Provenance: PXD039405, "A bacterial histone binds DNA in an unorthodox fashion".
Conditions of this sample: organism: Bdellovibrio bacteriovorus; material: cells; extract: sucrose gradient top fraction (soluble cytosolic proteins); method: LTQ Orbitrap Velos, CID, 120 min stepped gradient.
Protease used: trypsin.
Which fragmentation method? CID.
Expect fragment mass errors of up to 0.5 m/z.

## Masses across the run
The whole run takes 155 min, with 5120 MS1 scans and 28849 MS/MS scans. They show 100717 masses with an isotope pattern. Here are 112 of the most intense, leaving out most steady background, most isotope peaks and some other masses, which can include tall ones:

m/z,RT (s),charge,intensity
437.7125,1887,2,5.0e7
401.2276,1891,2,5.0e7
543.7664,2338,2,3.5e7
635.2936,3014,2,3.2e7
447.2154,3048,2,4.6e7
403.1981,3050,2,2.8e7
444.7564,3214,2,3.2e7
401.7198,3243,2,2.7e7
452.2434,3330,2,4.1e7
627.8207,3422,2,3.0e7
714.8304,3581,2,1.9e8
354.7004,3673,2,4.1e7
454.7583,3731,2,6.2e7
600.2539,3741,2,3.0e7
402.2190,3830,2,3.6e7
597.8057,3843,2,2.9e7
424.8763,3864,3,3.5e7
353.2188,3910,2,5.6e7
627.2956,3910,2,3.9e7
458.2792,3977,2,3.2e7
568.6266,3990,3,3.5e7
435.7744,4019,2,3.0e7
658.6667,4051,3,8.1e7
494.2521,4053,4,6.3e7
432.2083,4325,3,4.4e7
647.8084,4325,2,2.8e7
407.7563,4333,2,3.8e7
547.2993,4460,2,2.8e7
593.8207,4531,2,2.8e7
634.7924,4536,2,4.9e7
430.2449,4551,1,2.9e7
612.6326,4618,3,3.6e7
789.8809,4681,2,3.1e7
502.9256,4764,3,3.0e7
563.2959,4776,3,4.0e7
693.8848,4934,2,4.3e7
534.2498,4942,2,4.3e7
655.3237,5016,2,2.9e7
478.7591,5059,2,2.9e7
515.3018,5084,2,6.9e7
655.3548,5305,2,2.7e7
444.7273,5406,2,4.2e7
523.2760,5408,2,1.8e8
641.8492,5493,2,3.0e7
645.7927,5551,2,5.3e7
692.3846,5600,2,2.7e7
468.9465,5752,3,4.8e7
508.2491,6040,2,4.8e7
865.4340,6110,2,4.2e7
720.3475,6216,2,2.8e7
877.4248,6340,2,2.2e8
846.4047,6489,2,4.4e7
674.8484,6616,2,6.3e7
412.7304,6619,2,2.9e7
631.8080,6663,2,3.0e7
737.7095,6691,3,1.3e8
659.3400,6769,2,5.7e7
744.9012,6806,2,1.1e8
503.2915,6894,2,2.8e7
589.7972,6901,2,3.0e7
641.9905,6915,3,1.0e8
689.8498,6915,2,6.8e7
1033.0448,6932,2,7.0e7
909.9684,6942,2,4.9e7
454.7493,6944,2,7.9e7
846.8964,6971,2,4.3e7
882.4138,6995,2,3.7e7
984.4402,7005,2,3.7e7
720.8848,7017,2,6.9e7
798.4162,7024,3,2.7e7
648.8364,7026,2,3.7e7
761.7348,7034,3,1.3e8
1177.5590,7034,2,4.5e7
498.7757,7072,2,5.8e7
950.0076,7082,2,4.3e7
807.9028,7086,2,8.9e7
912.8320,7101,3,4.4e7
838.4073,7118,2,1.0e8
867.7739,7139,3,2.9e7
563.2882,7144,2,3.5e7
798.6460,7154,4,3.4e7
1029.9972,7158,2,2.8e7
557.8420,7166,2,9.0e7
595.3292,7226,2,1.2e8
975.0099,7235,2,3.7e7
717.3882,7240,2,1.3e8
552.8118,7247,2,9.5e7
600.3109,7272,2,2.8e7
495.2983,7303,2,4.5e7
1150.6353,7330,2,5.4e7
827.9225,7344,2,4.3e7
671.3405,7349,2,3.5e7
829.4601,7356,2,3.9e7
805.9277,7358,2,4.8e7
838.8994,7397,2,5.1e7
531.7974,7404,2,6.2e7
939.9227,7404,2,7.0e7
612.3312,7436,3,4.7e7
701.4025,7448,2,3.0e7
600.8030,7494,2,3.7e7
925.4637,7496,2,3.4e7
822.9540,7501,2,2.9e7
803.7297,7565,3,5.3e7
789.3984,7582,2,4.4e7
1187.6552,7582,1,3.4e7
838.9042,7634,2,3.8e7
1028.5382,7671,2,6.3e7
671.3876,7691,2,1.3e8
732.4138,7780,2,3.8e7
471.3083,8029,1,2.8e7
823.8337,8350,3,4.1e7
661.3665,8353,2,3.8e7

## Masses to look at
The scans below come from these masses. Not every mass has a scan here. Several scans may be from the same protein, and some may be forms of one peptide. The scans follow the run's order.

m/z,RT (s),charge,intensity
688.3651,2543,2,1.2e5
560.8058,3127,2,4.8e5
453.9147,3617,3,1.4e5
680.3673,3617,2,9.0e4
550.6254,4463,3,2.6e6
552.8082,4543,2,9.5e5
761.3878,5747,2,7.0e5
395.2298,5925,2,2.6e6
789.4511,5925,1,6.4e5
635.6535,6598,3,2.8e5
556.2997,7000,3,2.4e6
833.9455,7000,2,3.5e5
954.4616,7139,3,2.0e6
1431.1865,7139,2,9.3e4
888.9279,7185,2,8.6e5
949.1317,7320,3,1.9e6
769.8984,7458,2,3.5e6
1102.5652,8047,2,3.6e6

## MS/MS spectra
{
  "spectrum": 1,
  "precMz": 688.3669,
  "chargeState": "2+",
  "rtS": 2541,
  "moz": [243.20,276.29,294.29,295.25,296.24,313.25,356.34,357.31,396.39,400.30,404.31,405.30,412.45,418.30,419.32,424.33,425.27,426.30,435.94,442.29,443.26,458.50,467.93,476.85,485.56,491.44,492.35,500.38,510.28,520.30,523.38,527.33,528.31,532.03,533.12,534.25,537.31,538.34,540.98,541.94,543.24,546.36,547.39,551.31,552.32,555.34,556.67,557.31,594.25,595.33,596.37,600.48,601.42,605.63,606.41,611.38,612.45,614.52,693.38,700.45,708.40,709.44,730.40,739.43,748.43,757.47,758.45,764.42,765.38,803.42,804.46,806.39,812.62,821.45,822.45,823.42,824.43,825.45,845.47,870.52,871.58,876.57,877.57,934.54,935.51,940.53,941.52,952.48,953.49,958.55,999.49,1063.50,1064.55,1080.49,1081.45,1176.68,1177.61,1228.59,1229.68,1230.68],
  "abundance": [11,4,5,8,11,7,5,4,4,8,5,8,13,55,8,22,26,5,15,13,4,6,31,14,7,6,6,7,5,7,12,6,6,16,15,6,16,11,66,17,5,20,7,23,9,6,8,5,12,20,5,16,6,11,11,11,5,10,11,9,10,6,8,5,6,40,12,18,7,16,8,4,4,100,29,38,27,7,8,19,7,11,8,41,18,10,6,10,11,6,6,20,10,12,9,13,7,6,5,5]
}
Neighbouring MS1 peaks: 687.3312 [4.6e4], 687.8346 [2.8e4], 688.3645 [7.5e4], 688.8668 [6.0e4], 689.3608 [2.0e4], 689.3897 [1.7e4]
Peak identities:
| m/z | ion |
|---|---|
| 295.25 | b_3-H2O |
| 296.24 | b_3-NH3 |
| 313.25 | b_3 |
| 418.30 | y_4 |
| 419.32 | y_4 M+1 |
| 424.33 | b_4-H2O |
| 425.27 | b_4-NH3 |
| 426.30 | b_4-NH3 M+1 |
| 442.29 | b_4 |
| 443.26 | b_4 M+1 |
| 467.93 | y_9++ |
| 527.33 | a_5 |
| 537.31 | b_5-H2O |
| 546.36 | y_5 |
| 547.39 | y_5 M+1 |
| 555.34 | b_5 |
| 594.25 | b_6-H2O |
| 595.33 | b_6-NH3 |
| 596.37 | b_6-NH3 M+1 |
| 693.38 | y_6 |
| 764.42 | y_7 |
| 765.38 | y_7 M+1 |
| 803.42 | y_8-H2O |
| 821.45 | y_8 |
| 822.45 | y_8 M+1 |
| 934.54 | y_9 |
| 935.51 | y_9 M+1 |
| 940.53 | b_9-H2O |
| 958.55 | b_9 |
| 1063.50 | y_10 |
| 1064.55 | y_10 M+1 |
| 1176.68 | y_11 |
| 1177.61 | y_11 M+1 |
Proposed sequence: QALELGAM[Oxidation]KPSSK
Conf.: 0.99
From: Long-chain-fatty-acid--CoA ligase (fadD, Q6MM42)

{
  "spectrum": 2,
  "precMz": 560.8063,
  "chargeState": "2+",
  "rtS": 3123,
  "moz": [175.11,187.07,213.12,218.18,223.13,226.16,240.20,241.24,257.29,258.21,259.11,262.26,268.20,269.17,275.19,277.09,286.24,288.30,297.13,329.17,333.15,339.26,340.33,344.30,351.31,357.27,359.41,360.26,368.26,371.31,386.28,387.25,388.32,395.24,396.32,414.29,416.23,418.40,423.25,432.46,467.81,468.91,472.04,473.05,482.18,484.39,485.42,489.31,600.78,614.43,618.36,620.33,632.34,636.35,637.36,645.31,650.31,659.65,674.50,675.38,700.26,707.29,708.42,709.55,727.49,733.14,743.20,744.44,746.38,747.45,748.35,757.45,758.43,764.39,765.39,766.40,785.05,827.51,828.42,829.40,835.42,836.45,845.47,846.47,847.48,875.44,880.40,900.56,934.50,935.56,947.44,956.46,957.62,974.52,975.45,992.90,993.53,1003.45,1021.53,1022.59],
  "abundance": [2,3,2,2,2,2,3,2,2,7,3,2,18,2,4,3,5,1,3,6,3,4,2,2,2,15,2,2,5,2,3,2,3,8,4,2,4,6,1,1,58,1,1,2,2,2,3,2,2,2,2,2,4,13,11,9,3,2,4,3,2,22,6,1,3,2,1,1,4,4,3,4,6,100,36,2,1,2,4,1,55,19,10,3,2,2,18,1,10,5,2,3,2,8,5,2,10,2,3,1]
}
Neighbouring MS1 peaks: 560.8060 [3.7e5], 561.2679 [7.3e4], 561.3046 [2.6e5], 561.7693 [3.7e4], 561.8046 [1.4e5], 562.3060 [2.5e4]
Peak identities:
| m/z | ion |
|---|---|
| 187.07 | b_2 |
| 268.20 | b_3-H2O |
| 275.19 | y_2 |
| 286.24 | b_3 |
| 329.17 | a_4 |
| 339.26 | b_4-H2O |
| 357.27 | b_4 |
| 386.28 | a_5 |
| 388.32 | y_3 |
| 467.81 | y_9++ |
| 485.42 | b_6 |
| 618.36 | y_5-H2O |
| 632.34 | b_7 |
| 636.35 | y_5 |
| 707.29 | y_6 |
| 708.42 | y_6 M+1 |
| 746.38 | y_7-H2O |
| 747.45 | y_7-NH3 |
| 764.39 | y_7 |
| 765.39 | y_7 M+1 |
| 828.42 | b_9-H2O |
| 829.40 | b_9-H2O M+1 |
| 835.42 | y_8 |
| 836.45 | y_8 M+1 |
| 846.47 | b_9 |
| 847.48 | b_9 M+1 |
| 934.50 | y_9 |
| 935.56 | y_9 M+1 |
| 956.46 | b_10-H2O |
| 957.62 | b_10-H2O M+1 |
| 974.52 | b_10 |
| 975.45 | b_10 M+1 |
| 1021.53 | y_10 |
| 1022.59 | y_10 M+1 |
Proposed sequence: VSVAGAM[Oxidation]TLQK
Conf.: 0.99
From: Long-chain-fatty-acid--CoA ligase (fadD, Q6MM42)

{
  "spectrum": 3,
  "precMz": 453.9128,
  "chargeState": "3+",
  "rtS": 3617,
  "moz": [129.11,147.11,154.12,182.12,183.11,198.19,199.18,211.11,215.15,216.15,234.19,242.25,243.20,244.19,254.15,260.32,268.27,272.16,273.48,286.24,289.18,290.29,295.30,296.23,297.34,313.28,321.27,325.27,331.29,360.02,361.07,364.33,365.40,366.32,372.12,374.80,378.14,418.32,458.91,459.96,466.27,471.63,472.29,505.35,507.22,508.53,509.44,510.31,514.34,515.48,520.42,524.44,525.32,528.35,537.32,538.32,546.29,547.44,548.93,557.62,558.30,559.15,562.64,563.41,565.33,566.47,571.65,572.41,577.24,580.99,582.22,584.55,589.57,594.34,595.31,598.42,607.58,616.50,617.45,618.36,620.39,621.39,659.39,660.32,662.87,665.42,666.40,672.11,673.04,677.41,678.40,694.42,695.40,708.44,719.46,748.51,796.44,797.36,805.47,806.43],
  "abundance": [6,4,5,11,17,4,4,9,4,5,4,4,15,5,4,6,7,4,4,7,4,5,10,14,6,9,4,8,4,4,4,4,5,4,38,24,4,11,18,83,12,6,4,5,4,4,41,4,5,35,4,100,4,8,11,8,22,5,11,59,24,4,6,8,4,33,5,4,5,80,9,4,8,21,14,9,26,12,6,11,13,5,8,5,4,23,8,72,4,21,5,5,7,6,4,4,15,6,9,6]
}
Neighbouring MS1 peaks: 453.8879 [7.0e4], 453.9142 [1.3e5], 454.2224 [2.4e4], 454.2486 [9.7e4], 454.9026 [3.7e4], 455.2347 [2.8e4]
Against scan 1, the neutral mass is about 16.00 Da lighter. The peaks in common include that scan's b_3, y_4 and y_5. Moved by the same mass, divided by the ion's charge: that scan's y_6 to 677.41, y_7 to 748.51, y_8 to 805.47, y_9++ to 459.96.
Peak identities:
| m/z | ion |
|---|---|
| 147.11 | y_1 |
| 182.12 | b_2-H2O |
| 183.11 | b_2-NH3 |
| 234.19 | y_2 |
| 296.23 | b_3-NH3 |
| 313.28 | b_3 |
| 321.27 | y_3 |
| 374.80 | y_7++ |
| 418.32 | y_4 |
| 459.96 | y_9++ |
| 524.44 | y_10++ |
| 537.32 | b_5-H2O |
| 546.29 | y_5 |
| 547.44 | y_5 M+1 |
| 580.99 | y_11++ |
| 594.34 | b_6-H2O |
| 598.42 | b_12-H2O++ |
| 607.58 | b_12++ or y_12-H2O++ |
| 616.50 | y_12++ |
| 677.41 | y_6 |
| 678.40 | y_6 M+1 |
| 748.51 | y_7 |
| 796.44 | b_8-H2O |
| 797.36 | b_8-H2O M+1 |
| 805.47 | y_8 |
Proposed sequence: QALELGAMKPSSK
Conf.: 0.99
From: Long-chain-fatty-acid--CoA ligase (fadD, Q6MM42)

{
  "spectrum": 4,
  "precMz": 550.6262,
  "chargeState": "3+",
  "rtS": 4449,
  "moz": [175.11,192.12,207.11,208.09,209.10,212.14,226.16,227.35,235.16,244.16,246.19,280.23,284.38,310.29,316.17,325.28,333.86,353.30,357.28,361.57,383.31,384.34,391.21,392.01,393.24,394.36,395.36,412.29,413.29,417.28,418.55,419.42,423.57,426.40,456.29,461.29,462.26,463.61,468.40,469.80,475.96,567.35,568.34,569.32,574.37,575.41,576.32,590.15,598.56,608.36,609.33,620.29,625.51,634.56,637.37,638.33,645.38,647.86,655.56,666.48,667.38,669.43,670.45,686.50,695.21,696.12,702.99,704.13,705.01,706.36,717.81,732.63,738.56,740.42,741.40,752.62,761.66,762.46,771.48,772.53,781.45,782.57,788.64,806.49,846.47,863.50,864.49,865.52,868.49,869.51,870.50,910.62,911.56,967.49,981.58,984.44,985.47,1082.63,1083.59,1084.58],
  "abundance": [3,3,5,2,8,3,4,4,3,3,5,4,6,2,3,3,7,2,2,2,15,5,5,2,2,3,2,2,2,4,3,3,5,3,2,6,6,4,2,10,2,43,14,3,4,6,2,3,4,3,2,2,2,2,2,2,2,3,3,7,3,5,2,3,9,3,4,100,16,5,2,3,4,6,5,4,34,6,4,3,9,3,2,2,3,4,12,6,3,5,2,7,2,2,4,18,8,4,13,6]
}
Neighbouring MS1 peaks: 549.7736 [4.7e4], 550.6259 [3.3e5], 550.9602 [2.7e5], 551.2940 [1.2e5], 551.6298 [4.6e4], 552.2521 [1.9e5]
Peak identities:
| m/z | ion |
|---|---|
| 175.11 | y_1 |
| 226.16 | b_2-H2O |
| 244.16 | b_2 |
| 246.19 | y_2 |
| 383.31 | y_3 |
| 384.34 | y_3 M+1 |
| 391.21 | y_7++ |
| 469.80 | y_13+++ |
| 567.35 | y_5 |
| 666.48 | y_6 |
| 667.38 | y_6 M+1 |
| 669.43 | b_6 |
| 670.45 | b_6 M+1 |
| 695.21 | y_13-H2O++ or y_13-NH3++ |
| 704.13 | y_13++ |
| 740.42 | b_7 |
| 761.66 | y_14++ |
| 781.45 | y_7 |
| 782.57 | y_7 M+1 |
| 869.51 | b_8 |
| 870.50 | b_8 M+1 |
| 981.58 | y_9 |
| 984.44 | b_9 |
| 985.47 | b_9 M+1 |
| 1082.63 | y_10 |
| 1083.59 | b_10 |
| 1084.58 | b_10 M+1 |
Proposed sequence: KDPNLTAEDVIAHAR
Conf.: 0.99
From: Long-chain-fatty-acid--CoA ligase (fadD, Q6MM42)

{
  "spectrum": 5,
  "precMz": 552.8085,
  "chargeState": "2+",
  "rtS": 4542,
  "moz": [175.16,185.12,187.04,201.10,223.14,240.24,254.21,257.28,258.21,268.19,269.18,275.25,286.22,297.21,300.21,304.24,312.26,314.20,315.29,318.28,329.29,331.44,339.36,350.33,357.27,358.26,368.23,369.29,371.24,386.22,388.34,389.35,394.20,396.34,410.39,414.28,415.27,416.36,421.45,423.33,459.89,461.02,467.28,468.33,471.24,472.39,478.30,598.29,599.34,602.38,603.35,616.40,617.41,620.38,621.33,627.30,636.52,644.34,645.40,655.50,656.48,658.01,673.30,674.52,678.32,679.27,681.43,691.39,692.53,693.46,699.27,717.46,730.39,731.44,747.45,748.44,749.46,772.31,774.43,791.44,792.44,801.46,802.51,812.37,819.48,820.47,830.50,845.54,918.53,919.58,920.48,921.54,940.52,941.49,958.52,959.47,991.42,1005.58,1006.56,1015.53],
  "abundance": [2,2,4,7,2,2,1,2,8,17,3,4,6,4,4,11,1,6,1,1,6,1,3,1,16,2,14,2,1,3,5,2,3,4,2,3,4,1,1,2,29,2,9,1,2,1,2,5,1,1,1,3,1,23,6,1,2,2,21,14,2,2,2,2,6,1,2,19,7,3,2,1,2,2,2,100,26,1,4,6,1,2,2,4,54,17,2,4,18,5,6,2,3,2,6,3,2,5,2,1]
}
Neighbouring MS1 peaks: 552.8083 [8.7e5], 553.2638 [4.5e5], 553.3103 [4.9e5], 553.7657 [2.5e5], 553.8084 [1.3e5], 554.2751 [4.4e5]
Relative to scan 2, this peptide measures about 16.00 Da lighter. Shared peaks include that scan's b_2, b_3, b_4, y_2 and y_3. Moved by the same mass: scan 2's b_7 to 616.40, b_9 to 830.50, b_10 to 958.52, y_5 to 620.38, y_6 to 691.39.
Peak identities:
| m/z | ion |
|---|---|
| 187.04 | b_2 |
| 268.19 | b_3-H2O |
| 275.25 | y_2 |
| 286.22 | b_3 |
| 329.29 | a_4 |
| 339.36 | b_4-H2O |
| 357.27 | b_4 |
| 358.26 | b_4 M+1 |
| 386.22 | a_5 |
| 388.34 | y_3 |
| 389.35 | y_3 M+1 |
| 396.34 | b_5-H2O |
| 414.28 | b_5 |
| 459.89 | y_9++ |
| 467.28 | b_6-H2O |
| 468.33 | b_6-H2O M+1 |
| 598.29 | b_7-H2O |
| 599.34 | b_7-H2O M+1 |
| 616.40 | b_7 |
| 617.41 | b_7 M+1 |
| 620.38 | y_5 |
| 621.33 | y_5 M+1 |
| 673.30 | y_6-H2O |
| 691.39 | y_6 |
| 692.53 | y_6 M+1 |
| 730.39 | y_7-H2O |
| 748.44 | y_7 |
| 749.46 | y_7 M+1 |
| 812.37 | b_9-H2O |
| 819.48 | y_8 |
| 820.47 | y_8 M+1 |
| 830.50 | b_9 |
| 918.53 | y_9 |
| 919.58 | y_9 M+1 |
| 940.52 | b_10-H2O |
| 958.52 | b_10 |
| 959.47 | b_10 M+1 |
| 1005.58 | y_10 |
| 1006.56 | y_10 M+1 |
Proposed sequence: VSVAGAMTLQK
Conf.: 0.99
From: Long-chain-fatty-acid--CoA ligase (fadD, Q6MM42)

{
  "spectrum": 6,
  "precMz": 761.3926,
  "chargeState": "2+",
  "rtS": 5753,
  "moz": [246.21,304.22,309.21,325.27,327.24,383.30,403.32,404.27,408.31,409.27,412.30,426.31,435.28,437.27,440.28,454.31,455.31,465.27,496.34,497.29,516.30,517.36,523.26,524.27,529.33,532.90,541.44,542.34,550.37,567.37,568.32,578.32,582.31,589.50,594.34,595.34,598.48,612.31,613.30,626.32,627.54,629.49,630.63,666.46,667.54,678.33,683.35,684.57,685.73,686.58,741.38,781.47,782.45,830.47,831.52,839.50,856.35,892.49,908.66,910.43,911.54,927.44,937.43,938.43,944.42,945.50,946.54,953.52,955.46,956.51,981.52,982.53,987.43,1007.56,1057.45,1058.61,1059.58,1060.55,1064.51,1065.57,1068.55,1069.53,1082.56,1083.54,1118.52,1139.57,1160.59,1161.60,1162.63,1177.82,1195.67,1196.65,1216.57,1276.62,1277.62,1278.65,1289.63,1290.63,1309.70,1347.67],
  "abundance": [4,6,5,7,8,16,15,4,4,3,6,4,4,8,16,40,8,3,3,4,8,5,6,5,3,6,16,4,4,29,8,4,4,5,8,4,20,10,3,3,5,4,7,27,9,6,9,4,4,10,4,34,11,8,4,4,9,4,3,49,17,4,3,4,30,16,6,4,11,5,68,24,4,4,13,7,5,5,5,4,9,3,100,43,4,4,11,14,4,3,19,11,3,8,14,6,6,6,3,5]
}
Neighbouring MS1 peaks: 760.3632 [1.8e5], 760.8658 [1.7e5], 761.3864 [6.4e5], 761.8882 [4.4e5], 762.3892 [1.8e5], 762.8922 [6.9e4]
Compared with scan 4, this peptide measures about 128.09 Da lighter. The peaks in common include scan 4's y_2, y_3, y_5, y_6, y_7, y_9 and y_10. Moved by the same mass: scan 4's b_6 to 541.44 (b_5 here), b_7 to 612.31 (b_6 here), b_8 to 741.38 (b_7 here), b_9 to 856.35 (b_8 here), b_10 to 955.46 (b_9 here).
Peak identities:
| m/z | ion |
|---|---|
| 246.21 | y_2 |
| 309.21 | b_3-H2O |
| 327.24 | b_3 |
| 383.30 | y_3 |
| 412.30 | a_4 |
| 437.27 | y_4-NH3 |
| 440.28 | b_4 |
| 454.31 | y_4 |
| 455.31 | y_4 M+1 |
| 523.26 | b_5-H2O |
| 541.44 | b_5 |
| 542.34 | b_5 M+1 |
| 550.37 | y_5-NH3 |
| 567.37 | y_5 |
| 568.32 | y_5 M+1 |
| 594.34 | b_6-H2O |
| 598.48 | y_11++ |
| 612.31 | b_6 |
| 613.30 | b_6 M+1 |
| 666.46 | y_6 |
| 667.54 | y_6 M+1 |
| 741.38 | b_7 |
| 781.47 | y_7 |
| 782.45 | y_7 M+1 |
| 856.35 | b_8 |
| 892.49 | y_8-H2O |
| 910.43 | y_8 |
| 911.54 | y_8 M+1 |
| 927.44 | a_9 |
| 937.43 | b_9-H2O |
| 938.43 | b_9-NH3 |
| 955.46 | b_9 |
| 956.51 | b_9 M+1 |
| 981.52 | y_9 |
| 982.53 | y_9 M+1 |
| 1064.51 | y_10-H2O |
| 1068.55 | b_10 |
| 1069.53 | b_10 M+1 |
| 1082.56 | y_10 |
| 1083.54 | y_10 M+1 |
| 1139.57 | b_11 |
| 1195.67 | y_11 |
| 1196.65 | y_11 M+1 |
| 1276.62 | b_12 |
| 1309.70 | y_12 |
| 1347.67 | b_13 |
Proposed sequence: DPNLTAEDVIAHAR
Conf.: 0.99
From: Long-chain-fatty-acid--CoA ligase (fadD, Q6MM42)

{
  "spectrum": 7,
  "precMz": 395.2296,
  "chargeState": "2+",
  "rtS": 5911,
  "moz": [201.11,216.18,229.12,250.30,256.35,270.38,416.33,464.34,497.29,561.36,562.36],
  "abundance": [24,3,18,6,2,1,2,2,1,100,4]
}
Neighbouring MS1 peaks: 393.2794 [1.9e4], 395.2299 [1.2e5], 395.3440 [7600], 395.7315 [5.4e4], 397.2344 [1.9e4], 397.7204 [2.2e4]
Peak identities:
| m/z | ion |
|---|---|
| 201.11 | a_2 |
| 229.12 | b_2 |
| 561.36 | y_5 |
| 562.36 | y_5 M+1 |
Proposed sequence: DIPGFIK
Conf.: 0.90
From: Long-chain-fatty-acid--CoA ligase (fadD, Q6MM42)

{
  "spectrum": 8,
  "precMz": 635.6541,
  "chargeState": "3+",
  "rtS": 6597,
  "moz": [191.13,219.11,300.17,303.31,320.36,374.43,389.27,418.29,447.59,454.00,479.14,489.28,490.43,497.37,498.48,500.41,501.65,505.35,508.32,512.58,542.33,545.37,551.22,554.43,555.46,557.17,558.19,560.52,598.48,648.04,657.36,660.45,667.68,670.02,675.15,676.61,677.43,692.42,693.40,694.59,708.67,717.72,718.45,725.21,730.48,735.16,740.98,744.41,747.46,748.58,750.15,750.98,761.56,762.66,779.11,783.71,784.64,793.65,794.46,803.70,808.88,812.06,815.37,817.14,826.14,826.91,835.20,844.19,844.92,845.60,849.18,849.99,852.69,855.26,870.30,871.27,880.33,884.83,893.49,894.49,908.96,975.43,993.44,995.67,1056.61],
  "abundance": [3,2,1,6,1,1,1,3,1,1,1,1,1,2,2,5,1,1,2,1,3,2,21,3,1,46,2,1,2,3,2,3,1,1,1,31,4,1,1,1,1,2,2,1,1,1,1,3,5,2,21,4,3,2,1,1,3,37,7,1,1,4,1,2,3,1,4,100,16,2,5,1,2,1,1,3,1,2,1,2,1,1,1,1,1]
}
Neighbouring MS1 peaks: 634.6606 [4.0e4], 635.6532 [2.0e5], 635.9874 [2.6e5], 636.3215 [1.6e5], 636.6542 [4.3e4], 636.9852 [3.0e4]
Peak identities:
| m/z | ion |
|---|---|
| 191.13 | a_2 |
| 219.11 | b_2 |
| 303.31 | y_2 |
| 418.29 | y_3 |
| 498.48 | y_8++ |
| 554.43 | b_5 |
| 555.46 | b_5 M+1 |
| 557.17 | y_15-H2O+++ |
| 648.04 | y_11++ |
| 660.45 | y_5 |
| 676.61 | y_12++ |
| 744.41 | b_14++ |
| 747.46 | y_6 |
| 748.58 | y_6 M+1 |
| 750.15 | y_13++ |
| 784.64 | y_14-H2O++ |
| 793.65 | y_14++ |
| 844.19 | y_15++ |
Proposed sequence: AFTSM[Oxidation]GVSLTFSELDRK
Conf.: 0.99
From: Long-chain-fatty-acid--CoA ligase (fadD, Q6MM42)

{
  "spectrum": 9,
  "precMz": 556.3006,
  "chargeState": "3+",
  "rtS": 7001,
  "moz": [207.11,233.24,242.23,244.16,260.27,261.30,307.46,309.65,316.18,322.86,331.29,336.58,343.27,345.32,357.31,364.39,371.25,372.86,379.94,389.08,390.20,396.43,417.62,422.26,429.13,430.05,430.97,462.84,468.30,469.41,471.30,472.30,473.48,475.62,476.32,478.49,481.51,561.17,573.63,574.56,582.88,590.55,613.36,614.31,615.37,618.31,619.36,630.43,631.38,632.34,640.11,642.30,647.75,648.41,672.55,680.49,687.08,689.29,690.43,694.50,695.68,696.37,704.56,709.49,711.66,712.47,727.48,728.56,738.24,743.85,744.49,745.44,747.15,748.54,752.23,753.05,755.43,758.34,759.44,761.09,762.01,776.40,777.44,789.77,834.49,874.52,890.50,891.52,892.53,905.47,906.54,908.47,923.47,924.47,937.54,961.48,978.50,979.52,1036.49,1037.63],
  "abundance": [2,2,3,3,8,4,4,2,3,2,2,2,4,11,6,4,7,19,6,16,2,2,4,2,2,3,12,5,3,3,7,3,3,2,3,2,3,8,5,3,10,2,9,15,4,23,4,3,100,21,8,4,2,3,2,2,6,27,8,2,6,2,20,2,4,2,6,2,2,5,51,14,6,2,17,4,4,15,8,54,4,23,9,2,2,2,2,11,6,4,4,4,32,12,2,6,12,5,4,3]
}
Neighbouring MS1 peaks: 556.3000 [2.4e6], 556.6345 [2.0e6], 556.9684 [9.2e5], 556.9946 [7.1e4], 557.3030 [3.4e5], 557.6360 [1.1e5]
Peak identities:
| m/z | ion |
|---|---|
| 242.23 | y_2-H2O |
| 260.27 | y_2 |
| 343.27 | b_3 |
| 345.32 | b_6++ |
| 371.25 | y_3-H2O |
| 372.86 | y_6++ |
| 389.08 | b_7++ or y_3 |
| 471.30 | b_4 |
| 472.30 | b_4 M+1 |
| 582.88 | b_10++ |
| 613.36 | y_5-H2O |
| 614.31 | y_5-NH3 |
| 615.37 | y_5-NH3 M+1 |
| 618.31 | b_5 |
| 619.36 | b_5 M+1 |
| 631.38 | y_5 |
| 632.34 | y_5 M+1 |
| 689.29 | b_6 |
| 690.43 | b_6 M+1 |
| 704.56 | b_12++ |
| 744.49 | y_6 |
| 745.44 | y_6 M+1 |
| 758.34 | b_7-H2O |
| 759.44 | b_7-H2O M+1 |
| 761.09 | b_13++ |
| 776.40 | b_7 |
| 777.44 | b_7 M+1 |
| 891.52 | y_7 |
| 892.53 | y_7 M+1 |
| 905.47 | b_8-H2O |
| 923.47 | b_8 |
| 924.47 | b_8 M+1 |
| 978.50 | y_8 |
| 979.52 | y_8 M+1 |
| 1036.49 | b_9 |
| 1037.63 | b_9 M+1 |
Proposed sequence: KVDQFASFLQNELK
Conf.: 0.99
From: Long-chain-fatty-acid--CoA ligase (fadD, Q6MM42)

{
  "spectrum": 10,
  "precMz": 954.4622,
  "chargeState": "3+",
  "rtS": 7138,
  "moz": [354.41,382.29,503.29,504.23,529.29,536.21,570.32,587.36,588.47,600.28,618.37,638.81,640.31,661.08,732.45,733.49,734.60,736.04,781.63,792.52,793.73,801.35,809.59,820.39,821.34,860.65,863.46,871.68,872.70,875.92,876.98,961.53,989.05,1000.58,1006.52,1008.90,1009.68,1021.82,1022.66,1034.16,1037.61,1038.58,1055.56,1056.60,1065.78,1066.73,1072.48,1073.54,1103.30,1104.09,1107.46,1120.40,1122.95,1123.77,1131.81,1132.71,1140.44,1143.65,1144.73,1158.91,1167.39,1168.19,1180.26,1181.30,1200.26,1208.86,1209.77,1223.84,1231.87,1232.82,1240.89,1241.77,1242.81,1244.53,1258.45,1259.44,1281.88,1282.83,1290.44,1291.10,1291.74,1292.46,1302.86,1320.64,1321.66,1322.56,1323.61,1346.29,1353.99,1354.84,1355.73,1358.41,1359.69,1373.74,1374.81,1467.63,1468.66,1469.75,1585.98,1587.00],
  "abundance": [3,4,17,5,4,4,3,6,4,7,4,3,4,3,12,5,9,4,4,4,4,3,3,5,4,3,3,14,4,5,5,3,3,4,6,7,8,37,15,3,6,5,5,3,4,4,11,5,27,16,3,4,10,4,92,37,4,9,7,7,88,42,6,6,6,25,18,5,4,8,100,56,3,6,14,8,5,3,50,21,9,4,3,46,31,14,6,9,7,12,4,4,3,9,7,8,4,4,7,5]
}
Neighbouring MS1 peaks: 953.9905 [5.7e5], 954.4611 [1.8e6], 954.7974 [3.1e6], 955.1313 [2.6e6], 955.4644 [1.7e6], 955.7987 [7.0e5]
Peak identities:
| m/z | ion |
|---|---|
| 382.29 | b_4 |
| 503.29 | y_4 |
| 504.23 | y_4 M+1 |
| 529.29 | b_5 |
| 618.37 | y_5 |
| 640.31 | b_7-NH3 |
| 732.45 | y_6 |
| 733.49 | y_6 M+1 |
| 809.59 | b_14++ |
| 820.39 | b_8 |
| 871.68 | y_15++ |
| 1006.52 | b_9 |
| 1021.82 | y_17++ |
| 1055.56 | y_9-NH3 |
| 1056.60 | y_9-NH3 M+1 |
| 1072.48 | y_9 |
| 1073.54 | y_9 M+1 |
| 1103.30 | y_18++ |
| 1120.40 | b_10 |
| 1131.81 | y_19++ |
| 1143.65 | y_10 |
| 1144.73 | y_10 M+1 |
| 1167.39 | y_20++ |
| 1180.26 | b_21++ |
| 1208.86 | b_22++ |
| 1240.89 | y_21++ |
| 1244.53 | y_11 |
| 1258.45 | b_11-H2O |
| 1259.44 | b_11-H2O M+1 |
| 1290.44 | y_22++ |
| 1373.74 | y_12 or b_12 |
Proposed sequence: GPQVM[Oxidation]AGYWNRPDETAQVLNDGWLK
Conf.: 0.99
From: Long-chain-fatty-acid--CoA ligase (fadD, Q6MM42)

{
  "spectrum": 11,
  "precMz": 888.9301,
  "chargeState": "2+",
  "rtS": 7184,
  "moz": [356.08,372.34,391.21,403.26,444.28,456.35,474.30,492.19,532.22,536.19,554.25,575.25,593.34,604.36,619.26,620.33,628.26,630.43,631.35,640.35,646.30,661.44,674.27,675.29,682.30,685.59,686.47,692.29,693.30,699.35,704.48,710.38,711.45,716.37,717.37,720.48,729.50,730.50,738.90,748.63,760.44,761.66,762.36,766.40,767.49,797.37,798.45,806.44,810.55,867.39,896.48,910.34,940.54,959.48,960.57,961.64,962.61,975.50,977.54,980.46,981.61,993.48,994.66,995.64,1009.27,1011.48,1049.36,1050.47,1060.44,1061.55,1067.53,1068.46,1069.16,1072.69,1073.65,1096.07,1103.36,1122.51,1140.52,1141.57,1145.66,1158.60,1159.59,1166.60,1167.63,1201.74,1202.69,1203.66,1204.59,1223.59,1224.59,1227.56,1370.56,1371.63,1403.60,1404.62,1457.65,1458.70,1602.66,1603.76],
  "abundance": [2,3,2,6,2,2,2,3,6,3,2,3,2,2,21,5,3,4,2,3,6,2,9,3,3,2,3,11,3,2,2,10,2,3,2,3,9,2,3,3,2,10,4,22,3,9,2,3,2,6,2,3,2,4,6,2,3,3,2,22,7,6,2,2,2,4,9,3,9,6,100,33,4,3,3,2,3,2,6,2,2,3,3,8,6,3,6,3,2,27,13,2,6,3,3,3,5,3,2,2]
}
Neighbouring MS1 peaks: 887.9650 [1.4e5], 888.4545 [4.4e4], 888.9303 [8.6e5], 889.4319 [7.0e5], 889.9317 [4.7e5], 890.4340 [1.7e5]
Relative to scan 8, this peptide measures about 128.09 Da lighter. The peaks in common include that scan's b_5. Shifted by that mass, divided by the ion's charge: that scan's y_5 to 532.22 (y_4 here), y_6 to 619.26 (y_5 here), y_14++ to 729.50 (y_13++ here).
Peak identities:
| m/z | ion |
|---|---|
| 403.26 | y_3 |
| 532.22 | y_4 |
| 536.19 | b_5-H2O |
| 554.25 | b_5 |
| 619.26 | y_5 |
| 620.33 | y_5 M+1 |
| 682.30 | a_7 |
| 692.29 | b_7-H2O |
| 710.38 | b_7 |
| 711.45 | b_7 M+1 |
| 729.50 | y_13++ |
| 766.40 | y_6 |
| 767.49 | y_6 M+1 |
| 797.37 | b_8 |
| 798.45 | b_8 M+1 |
| 867.39 | y_7 |
| 910.34 | b_9 |
| 980.46 | y_8 |
| 981.61 | y_8 M+1 |
| 993.48 | b_10-H2O |
| 994.66 | b_10-H2O M+1 |
| 1011.48 | b_10 |
| 1067.53 | y_9 |
| 1068.46 | y_9 M+1 |
| 1140.52 | b_11-H2O |
| 1141.57 | b_11-H2O M+1 |
| 1158.60 | b_11 |
| 1166.60 | y_10 |
| 1167.63 | y_10 M+1 |
| 1223.59 | y_11 |
| 1224.59 | y_11 M+1 |
| 1227.56 | b_12-H2O |
| 1370.56 | y_12 |
| 1371.63 | y_12 M+1 |
| 1457.65 | y_13 |
| 1458.70 | y_13 M+1 |
| 1602.66 | b_15 |
| 1603.76 | b_15 M+1 |
Proposed sequence: AFTSM[Oxidation]GVSLTFSELDR
Conf.: 0.99
From: Long-chain-fatty-acid--CoA ligase (fadD, Q6MM42)

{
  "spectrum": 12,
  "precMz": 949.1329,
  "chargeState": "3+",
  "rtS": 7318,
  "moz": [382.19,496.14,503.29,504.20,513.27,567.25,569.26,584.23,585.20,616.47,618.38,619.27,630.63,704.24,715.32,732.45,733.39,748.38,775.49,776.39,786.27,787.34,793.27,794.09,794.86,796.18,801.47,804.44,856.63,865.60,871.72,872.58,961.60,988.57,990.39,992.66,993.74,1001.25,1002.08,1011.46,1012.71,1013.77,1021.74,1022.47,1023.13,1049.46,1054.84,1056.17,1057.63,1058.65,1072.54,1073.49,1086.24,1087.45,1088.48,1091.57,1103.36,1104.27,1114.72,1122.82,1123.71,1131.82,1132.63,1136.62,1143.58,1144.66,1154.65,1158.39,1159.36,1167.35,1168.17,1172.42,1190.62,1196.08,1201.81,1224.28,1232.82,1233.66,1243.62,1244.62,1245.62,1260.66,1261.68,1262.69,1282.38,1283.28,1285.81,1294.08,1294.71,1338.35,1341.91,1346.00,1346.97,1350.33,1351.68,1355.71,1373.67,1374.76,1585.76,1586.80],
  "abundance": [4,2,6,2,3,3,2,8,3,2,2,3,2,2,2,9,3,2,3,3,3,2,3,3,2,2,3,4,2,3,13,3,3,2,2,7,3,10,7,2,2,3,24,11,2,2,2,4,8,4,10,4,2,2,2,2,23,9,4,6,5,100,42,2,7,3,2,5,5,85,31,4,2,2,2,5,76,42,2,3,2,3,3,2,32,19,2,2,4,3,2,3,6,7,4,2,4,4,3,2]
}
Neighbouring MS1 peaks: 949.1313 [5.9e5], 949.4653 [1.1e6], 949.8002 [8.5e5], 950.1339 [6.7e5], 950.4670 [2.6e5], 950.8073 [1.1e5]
Relative to scan 10, this peptide measures about 15.99 Da lighter. Shared peaks include scan 10's y_9, y_10, y_11, y_15++, y_17++, y_18++, y_19++ and y_20++. Shifted by that mass, divided by the ion's charge: that scan's b_5 to 513.27, b_8 to 804.44, b_9 to 990.39, b_14++ to 801.47, y_21++ to 1232.82.
Peak identities:
| m/z | ion |
|---|---|
| 382.19 | b_4 |
| 503.29 | y_4 |
| 504.20 | y_4 M+1 |
| 513.27 | b_5 |
| 567.25 | b_6-NH3 |
| 584.23 | b_6 |
| 585.20 | b_6 M+1 |
| 618.38 | y_5 |
| 732.45 | y_6 |
| 733.39 | y_6 M+1 |
| 801.47 | b_14++ |
| 804.44 | b_8 |
| 871.72 | y_15++ |
| 990.39 | b_9 |
| 1001.25 | b_18++ |
| 1021.74 | y_17++ |
| 1057.63 | b_19++ |
| 1072.54 | y_9 |
| 1073.49 | y_9 M+1 |
| 1087.45 | b_10-NH3 |
| 1103.36 | y_18++ |
| 1131.82 | y_19++ |
| 1143.58 | y_10 |
| 1144.66 | y_10 M+1 |
| 1167.35 | y_20++ |
| 1232.82 | y_21++ |
| 1244.62 | y_11 |
| 1245.62 | y_11 M+1 |
| 1260.66 | b_11 |
| 1261.68 | b_11 M+1 |
| 1282.38 | y_22++ |
| 1373.67 | y_12 |
| 1374.76 | y_12 M+1 |
| 1585.76 | y_14 |
| 1586.80 | y_14 M+1 |
Proposed sequence: GPQVMAGYWNRPDETAQVLNDGWLK
Conf.: 0.99
From: Long-chain-fatty-acid--CoA ligase (fadD, Q6MM42)

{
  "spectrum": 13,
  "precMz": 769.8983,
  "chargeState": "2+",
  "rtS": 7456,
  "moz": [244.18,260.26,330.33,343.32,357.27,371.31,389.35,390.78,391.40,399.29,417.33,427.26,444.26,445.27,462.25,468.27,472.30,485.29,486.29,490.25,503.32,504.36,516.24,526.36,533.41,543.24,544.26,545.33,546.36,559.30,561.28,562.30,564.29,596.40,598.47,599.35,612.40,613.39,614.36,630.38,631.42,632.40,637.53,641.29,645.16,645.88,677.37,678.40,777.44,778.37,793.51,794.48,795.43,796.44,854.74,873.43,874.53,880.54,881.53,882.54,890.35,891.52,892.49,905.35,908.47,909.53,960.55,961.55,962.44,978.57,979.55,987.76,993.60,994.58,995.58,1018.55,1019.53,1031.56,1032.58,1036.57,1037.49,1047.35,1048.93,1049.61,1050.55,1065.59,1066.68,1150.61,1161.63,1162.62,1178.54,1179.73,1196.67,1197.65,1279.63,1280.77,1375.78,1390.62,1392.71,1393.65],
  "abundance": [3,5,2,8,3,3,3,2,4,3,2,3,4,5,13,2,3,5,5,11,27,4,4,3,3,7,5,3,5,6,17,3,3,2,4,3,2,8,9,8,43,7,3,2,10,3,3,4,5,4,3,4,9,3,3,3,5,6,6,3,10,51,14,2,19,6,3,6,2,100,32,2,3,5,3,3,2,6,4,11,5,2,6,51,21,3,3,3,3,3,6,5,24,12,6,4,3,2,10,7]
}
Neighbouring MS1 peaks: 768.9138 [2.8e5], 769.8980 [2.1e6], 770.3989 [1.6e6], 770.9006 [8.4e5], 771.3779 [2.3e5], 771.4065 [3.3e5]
Against scan 9, the neutral mass is about 128.10 Da lighter. Shared peaks include that scan's y_2, y_5, y_7 and y_8. Shifted by that mass: scan 9's b_4 to 343.32 (b_3 here), b_5 to 490.25 (b_4 here), b_6 to 561.28 (b_5 here), b_8 to 795.43 (b_7 here), b_9 to 908.47 (b_8 here).
Peak identities:
| m/z | ion |
|---|---|
| 260.26 | y_2 |
| 343.32 | b_3 |
| 371.31 | y_3-H2O |
| 389.35 | y_3 |
| 462.25 | a_4 |
| 472.30 | b_4-H2O |
| 485.29 | y_4-H2O |
| 490.25 | b_4 |
| 503.32 | y_4 |
| 504.36 | y_4 M+1 |
| 543.24 | b_5-H2O |
| 561.28 | b_5 |
| 562.30 | b_5 M+1 |
| 613.39 | y_5-H2O |
| 614.36 | y_5-NH3 |
| 630.38 | b_6-H2O |
| 631.42 | y_5 |
| 632.40 | y_5 M+1 |
| 777.44 | b_7-H2O |
| 795.43 | b_7 |
| 796.44 | b_7 M+1 |
| 873.43 | y_7-H2O |
| 874.53 | y_7-NH3 |
| 880.54 | a_8 |
| 890.35 | b_8-H2O |
| 891.52 | y_7 |
| 892.49 | y_7 M+1 |
| 908.47 | b_8 |
| 909.53 | b_8 M+1 |
| 960.55 | y_8-H2O |
| 961.55 | y_8-NH3 |
| 962.44 | y_8-NH3 M+1 |
| 978.57 | y_8 |
| 979.55 | y_8 M+1 |
| 1018.55 | b_9-H2O |
| 1031.56 | y_9-H2O |
| 1036.57 | b_9 |
| 1037.49 | b_9 M+1 |
| 1049.61 | y_9 |
| 1050.55 | y_9 M+1 |
| 1150.61 | b_10 |
| 1196.67 | y_10 |
| 1197.65 | y_10 M+1 |
| 1279.63 | b_11 |
| 1280.77 | b_11 M+1 |
| 1375.78 | b_12-NH3 |
| 1392.71 | b_12 |
| 1393.65 | b_12 M+1 |
Proposed sequence: VDQFASFLQNELK
Conf.: 0.99
From: Long-chain-fatty-acid--CoA ligase (fadD, Q6MM42)

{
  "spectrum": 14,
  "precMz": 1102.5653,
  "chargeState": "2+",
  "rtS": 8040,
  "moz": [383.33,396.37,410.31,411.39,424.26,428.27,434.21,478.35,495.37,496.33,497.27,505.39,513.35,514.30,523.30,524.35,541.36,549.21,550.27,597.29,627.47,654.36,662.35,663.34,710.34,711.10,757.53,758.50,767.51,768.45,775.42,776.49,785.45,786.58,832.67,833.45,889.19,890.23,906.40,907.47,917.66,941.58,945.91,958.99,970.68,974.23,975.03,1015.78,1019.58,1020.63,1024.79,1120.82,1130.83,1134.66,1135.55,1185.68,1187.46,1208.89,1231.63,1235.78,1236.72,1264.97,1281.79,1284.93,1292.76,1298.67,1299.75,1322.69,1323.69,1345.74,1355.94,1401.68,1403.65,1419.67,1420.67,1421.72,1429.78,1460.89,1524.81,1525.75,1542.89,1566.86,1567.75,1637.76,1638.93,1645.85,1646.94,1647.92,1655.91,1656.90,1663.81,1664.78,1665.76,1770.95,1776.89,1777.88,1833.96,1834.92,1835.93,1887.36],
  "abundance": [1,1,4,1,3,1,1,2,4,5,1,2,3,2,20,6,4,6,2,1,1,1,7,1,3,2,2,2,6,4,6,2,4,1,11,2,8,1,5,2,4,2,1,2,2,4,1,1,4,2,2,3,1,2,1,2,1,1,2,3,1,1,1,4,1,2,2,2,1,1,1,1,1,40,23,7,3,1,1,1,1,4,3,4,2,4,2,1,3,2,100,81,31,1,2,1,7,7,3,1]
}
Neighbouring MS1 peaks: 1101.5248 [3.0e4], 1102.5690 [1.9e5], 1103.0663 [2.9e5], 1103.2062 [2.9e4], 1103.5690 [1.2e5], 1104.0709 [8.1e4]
Peak identities:
| m/z | ion |
|---|---|
| 410.31 | b_5-H2O |
| 411.39 | b_5-H2O M+1 |
| 513.35 | a_6 |
| 523.30 | b_6-H2O |
| 541.36 | b_6 |
| 549.21 | y_5 |
| 550.27 | y_5 M+1 |
| 662.35 | y_6 |
| 663.34 | y_6 M+1 |
| 710.34 | y_13++ |
| 757.53 | a_8 |
| 767.51 | b_8-H2O |
| 775.42 | y_7 |
| 776.49 | y_7 M+1 |
| 785.45 | b_8 |
| 786.58 | b_8 M+1 |
| 832.67 | y_15++ |
| 889.19 | y_16++ |
| 906.40 | y_8 |
| 907.47 | y_8 M+1 |
| 917.66 | y_17++ |
| 941.58 | a_10 |
| 974.23 | y_18++ |
| 1019.58 | y_9 |
| 1020.63 | y_9 M+1 |
| 1134.66 | y_10 |
| 1135.55 | y_10 M+1 |
| 1298.67 | b_13 |
| 1299.75 | b_13 M+1 |
| 1419.67 | y_13 |
| 1420.67 | y_13 M+1 |
| 1429.78 | b_14 |
| 1566.86 | y_14 |
| 1567.75 | y_14 M+1 |
| 1645.85 | y_15-H2O |
| 1646.94 | y_15-H2O M+1 |
| 1655.91 | b_16 |
| 1656.90 | b_16 M+1 |
| 1663.81 | y_15 |
| 1664.78 | y_15 M+1 |
| 1776.89 | y_16 |
| 1777.88 | y_16 M+1 |
| 1833.96 | y_17 |
| 1834.92 | y_17 M+1 |
Proposed sequence: VGTIGLPFPSTDIMLIDDDGK
Conf.: 0.99
From: Long-chain-fatty-acid--CoA ligase (fadD, Q6MM42)

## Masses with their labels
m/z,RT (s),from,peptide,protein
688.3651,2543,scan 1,QALELGAM[Oxidation]KPSSK,fadD
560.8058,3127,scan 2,VSVAGAM[Oxidation]TLQK,fadD
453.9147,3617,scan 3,QALELGAMKPSSK,fadD
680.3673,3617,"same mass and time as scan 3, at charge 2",QALELGAMKPSSK,fadD
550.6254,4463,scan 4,KDPNLTAEDVIAHAR,fadD
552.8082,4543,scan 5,VSVAGAMTLQK,fadD
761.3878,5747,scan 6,DPNLTAEDVIAHAR,fadD
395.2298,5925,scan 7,DIPGFIK,fadD
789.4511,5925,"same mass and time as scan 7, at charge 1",DIPGFIK,fadD
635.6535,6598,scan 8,AFTSM[Oxidation]GVSLTFSELDRK,fadD
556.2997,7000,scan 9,KVDQFASFLQNELK,fadD
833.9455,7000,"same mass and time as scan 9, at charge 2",KVDQFASFLQNELK,fadD
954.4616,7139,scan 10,GPQVM[Oxidation]AGYWNRPDETAQVLNDGWLK,fadD
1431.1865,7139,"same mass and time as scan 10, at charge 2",GPQVM[Oxidation]AGYWNRPDETAQVLNDGWLK,fadD
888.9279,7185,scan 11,AFTSM[Oxidation]GVSLTFSELDR,fadD
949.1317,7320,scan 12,GPQVMAGYWNRPDETAQVLNDGWLK,fadD
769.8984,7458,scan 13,VDQFASFLQNELK,fadD
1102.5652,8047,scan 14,VGTIGLPFPSTDIMLIDDDGK,fadD

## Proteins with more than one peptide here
- Scans 1, 2, 3, 4, 5, 6, 7, 8, 9, 10, 11, 12, 13 and 14: 11 peptides of Long-chain-fatty-acid--CoA ligase (fadD, Q6MM42). These scans cover residues 41-70, 188-200, 287-293, 329-339, 377-397, 411-435 and 504-518 of its 554 residues.